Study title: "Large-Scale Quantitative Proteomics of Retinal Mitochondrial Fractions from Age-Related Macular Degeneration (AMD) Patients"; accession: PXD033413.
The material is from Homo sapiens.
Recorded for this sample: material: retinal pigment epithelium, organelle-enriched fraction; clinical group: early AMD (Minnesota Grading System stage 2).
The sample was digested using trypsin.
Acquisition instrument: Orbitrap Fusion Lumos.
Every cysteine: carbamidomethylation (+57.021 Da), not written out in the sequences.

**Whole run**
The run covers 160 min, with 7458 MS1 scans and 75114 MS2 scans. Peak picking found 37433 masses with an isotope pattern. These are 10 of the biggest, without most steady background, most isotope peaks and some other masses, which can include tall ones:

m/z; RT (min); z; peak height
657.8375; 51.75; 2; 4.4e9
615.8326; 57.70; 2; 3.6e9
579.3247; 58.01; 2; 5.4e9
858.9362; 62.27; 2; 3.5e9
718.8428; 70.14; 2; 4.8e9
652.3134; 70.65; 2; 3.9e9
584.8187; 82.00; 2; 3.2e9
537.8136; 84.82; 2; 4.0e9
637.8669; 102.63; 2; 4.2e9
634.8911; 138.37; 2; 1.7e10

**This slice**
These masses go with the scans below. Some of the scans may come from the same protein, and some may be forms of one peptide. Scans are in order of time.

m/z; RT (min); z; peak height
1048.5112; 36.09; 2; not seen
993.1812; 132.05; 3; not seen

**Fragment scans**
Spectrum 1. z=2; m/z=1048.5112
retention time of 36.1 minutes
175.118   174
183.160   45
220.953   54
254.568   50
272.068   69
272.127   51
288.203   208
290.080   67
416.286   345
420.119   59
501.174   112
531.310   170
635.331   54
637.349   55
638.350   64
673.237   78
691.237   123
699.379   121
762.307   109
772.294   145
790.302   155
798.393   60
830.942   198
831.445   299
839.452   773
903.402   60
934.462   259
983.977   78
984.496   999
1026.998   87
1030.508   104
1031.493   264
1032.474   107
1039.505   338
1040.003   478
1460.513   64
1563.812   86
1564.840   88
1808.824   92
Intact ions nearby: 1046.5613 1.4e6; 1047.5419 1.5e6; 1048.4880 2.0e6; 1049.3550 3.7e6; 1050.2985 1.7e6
Sequences that fit:
1. ECEPPSAGAAVTARPGQEIR (confidence 90%)
Fragment matches:
175.118 → y1
272.068 → b2-H2O
288.203 → y2
290.080 → b2
699.379 → y6
830.942 → y17-NH3 2+
831.445 → y17-NH3 2+ iso1
839.452 → y17 2+
983.977 → y19 2+
1039.505 → p-H2O 2+
1040.003 → p-NH3 2+
1563.812 → y16-NH3
1808.824 → b18

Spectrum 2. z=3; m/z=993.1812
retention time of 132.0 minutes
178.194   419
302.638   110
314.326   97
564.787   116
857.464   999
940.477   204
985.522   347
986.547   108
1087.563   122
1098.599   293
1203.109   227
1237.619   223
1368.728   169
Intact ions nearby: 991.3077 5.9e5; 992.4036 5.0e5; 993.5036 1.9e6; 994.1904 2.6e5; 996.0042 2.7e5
Sequences that fit:
1. DVNLRPEQLGDICVGNVLQPGAGAIMAR[+14.0157] (confidence 35%)
Fragment matches:
857.464 → y9
940.477 → b17 2+
985.522 → y10
1098.599 → y11
1237.619 → b11
1368.728 → y14

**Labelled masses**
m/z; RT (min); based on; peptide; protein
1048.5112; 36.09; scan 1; ECEPPSAGAAVTARPGQEIR; LNPK
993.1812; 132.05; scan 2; DVNLRPEQLGDICVGNVLQPGAGAIMAR[+14.0157] (only a guess); ACAA1, if the peptide is right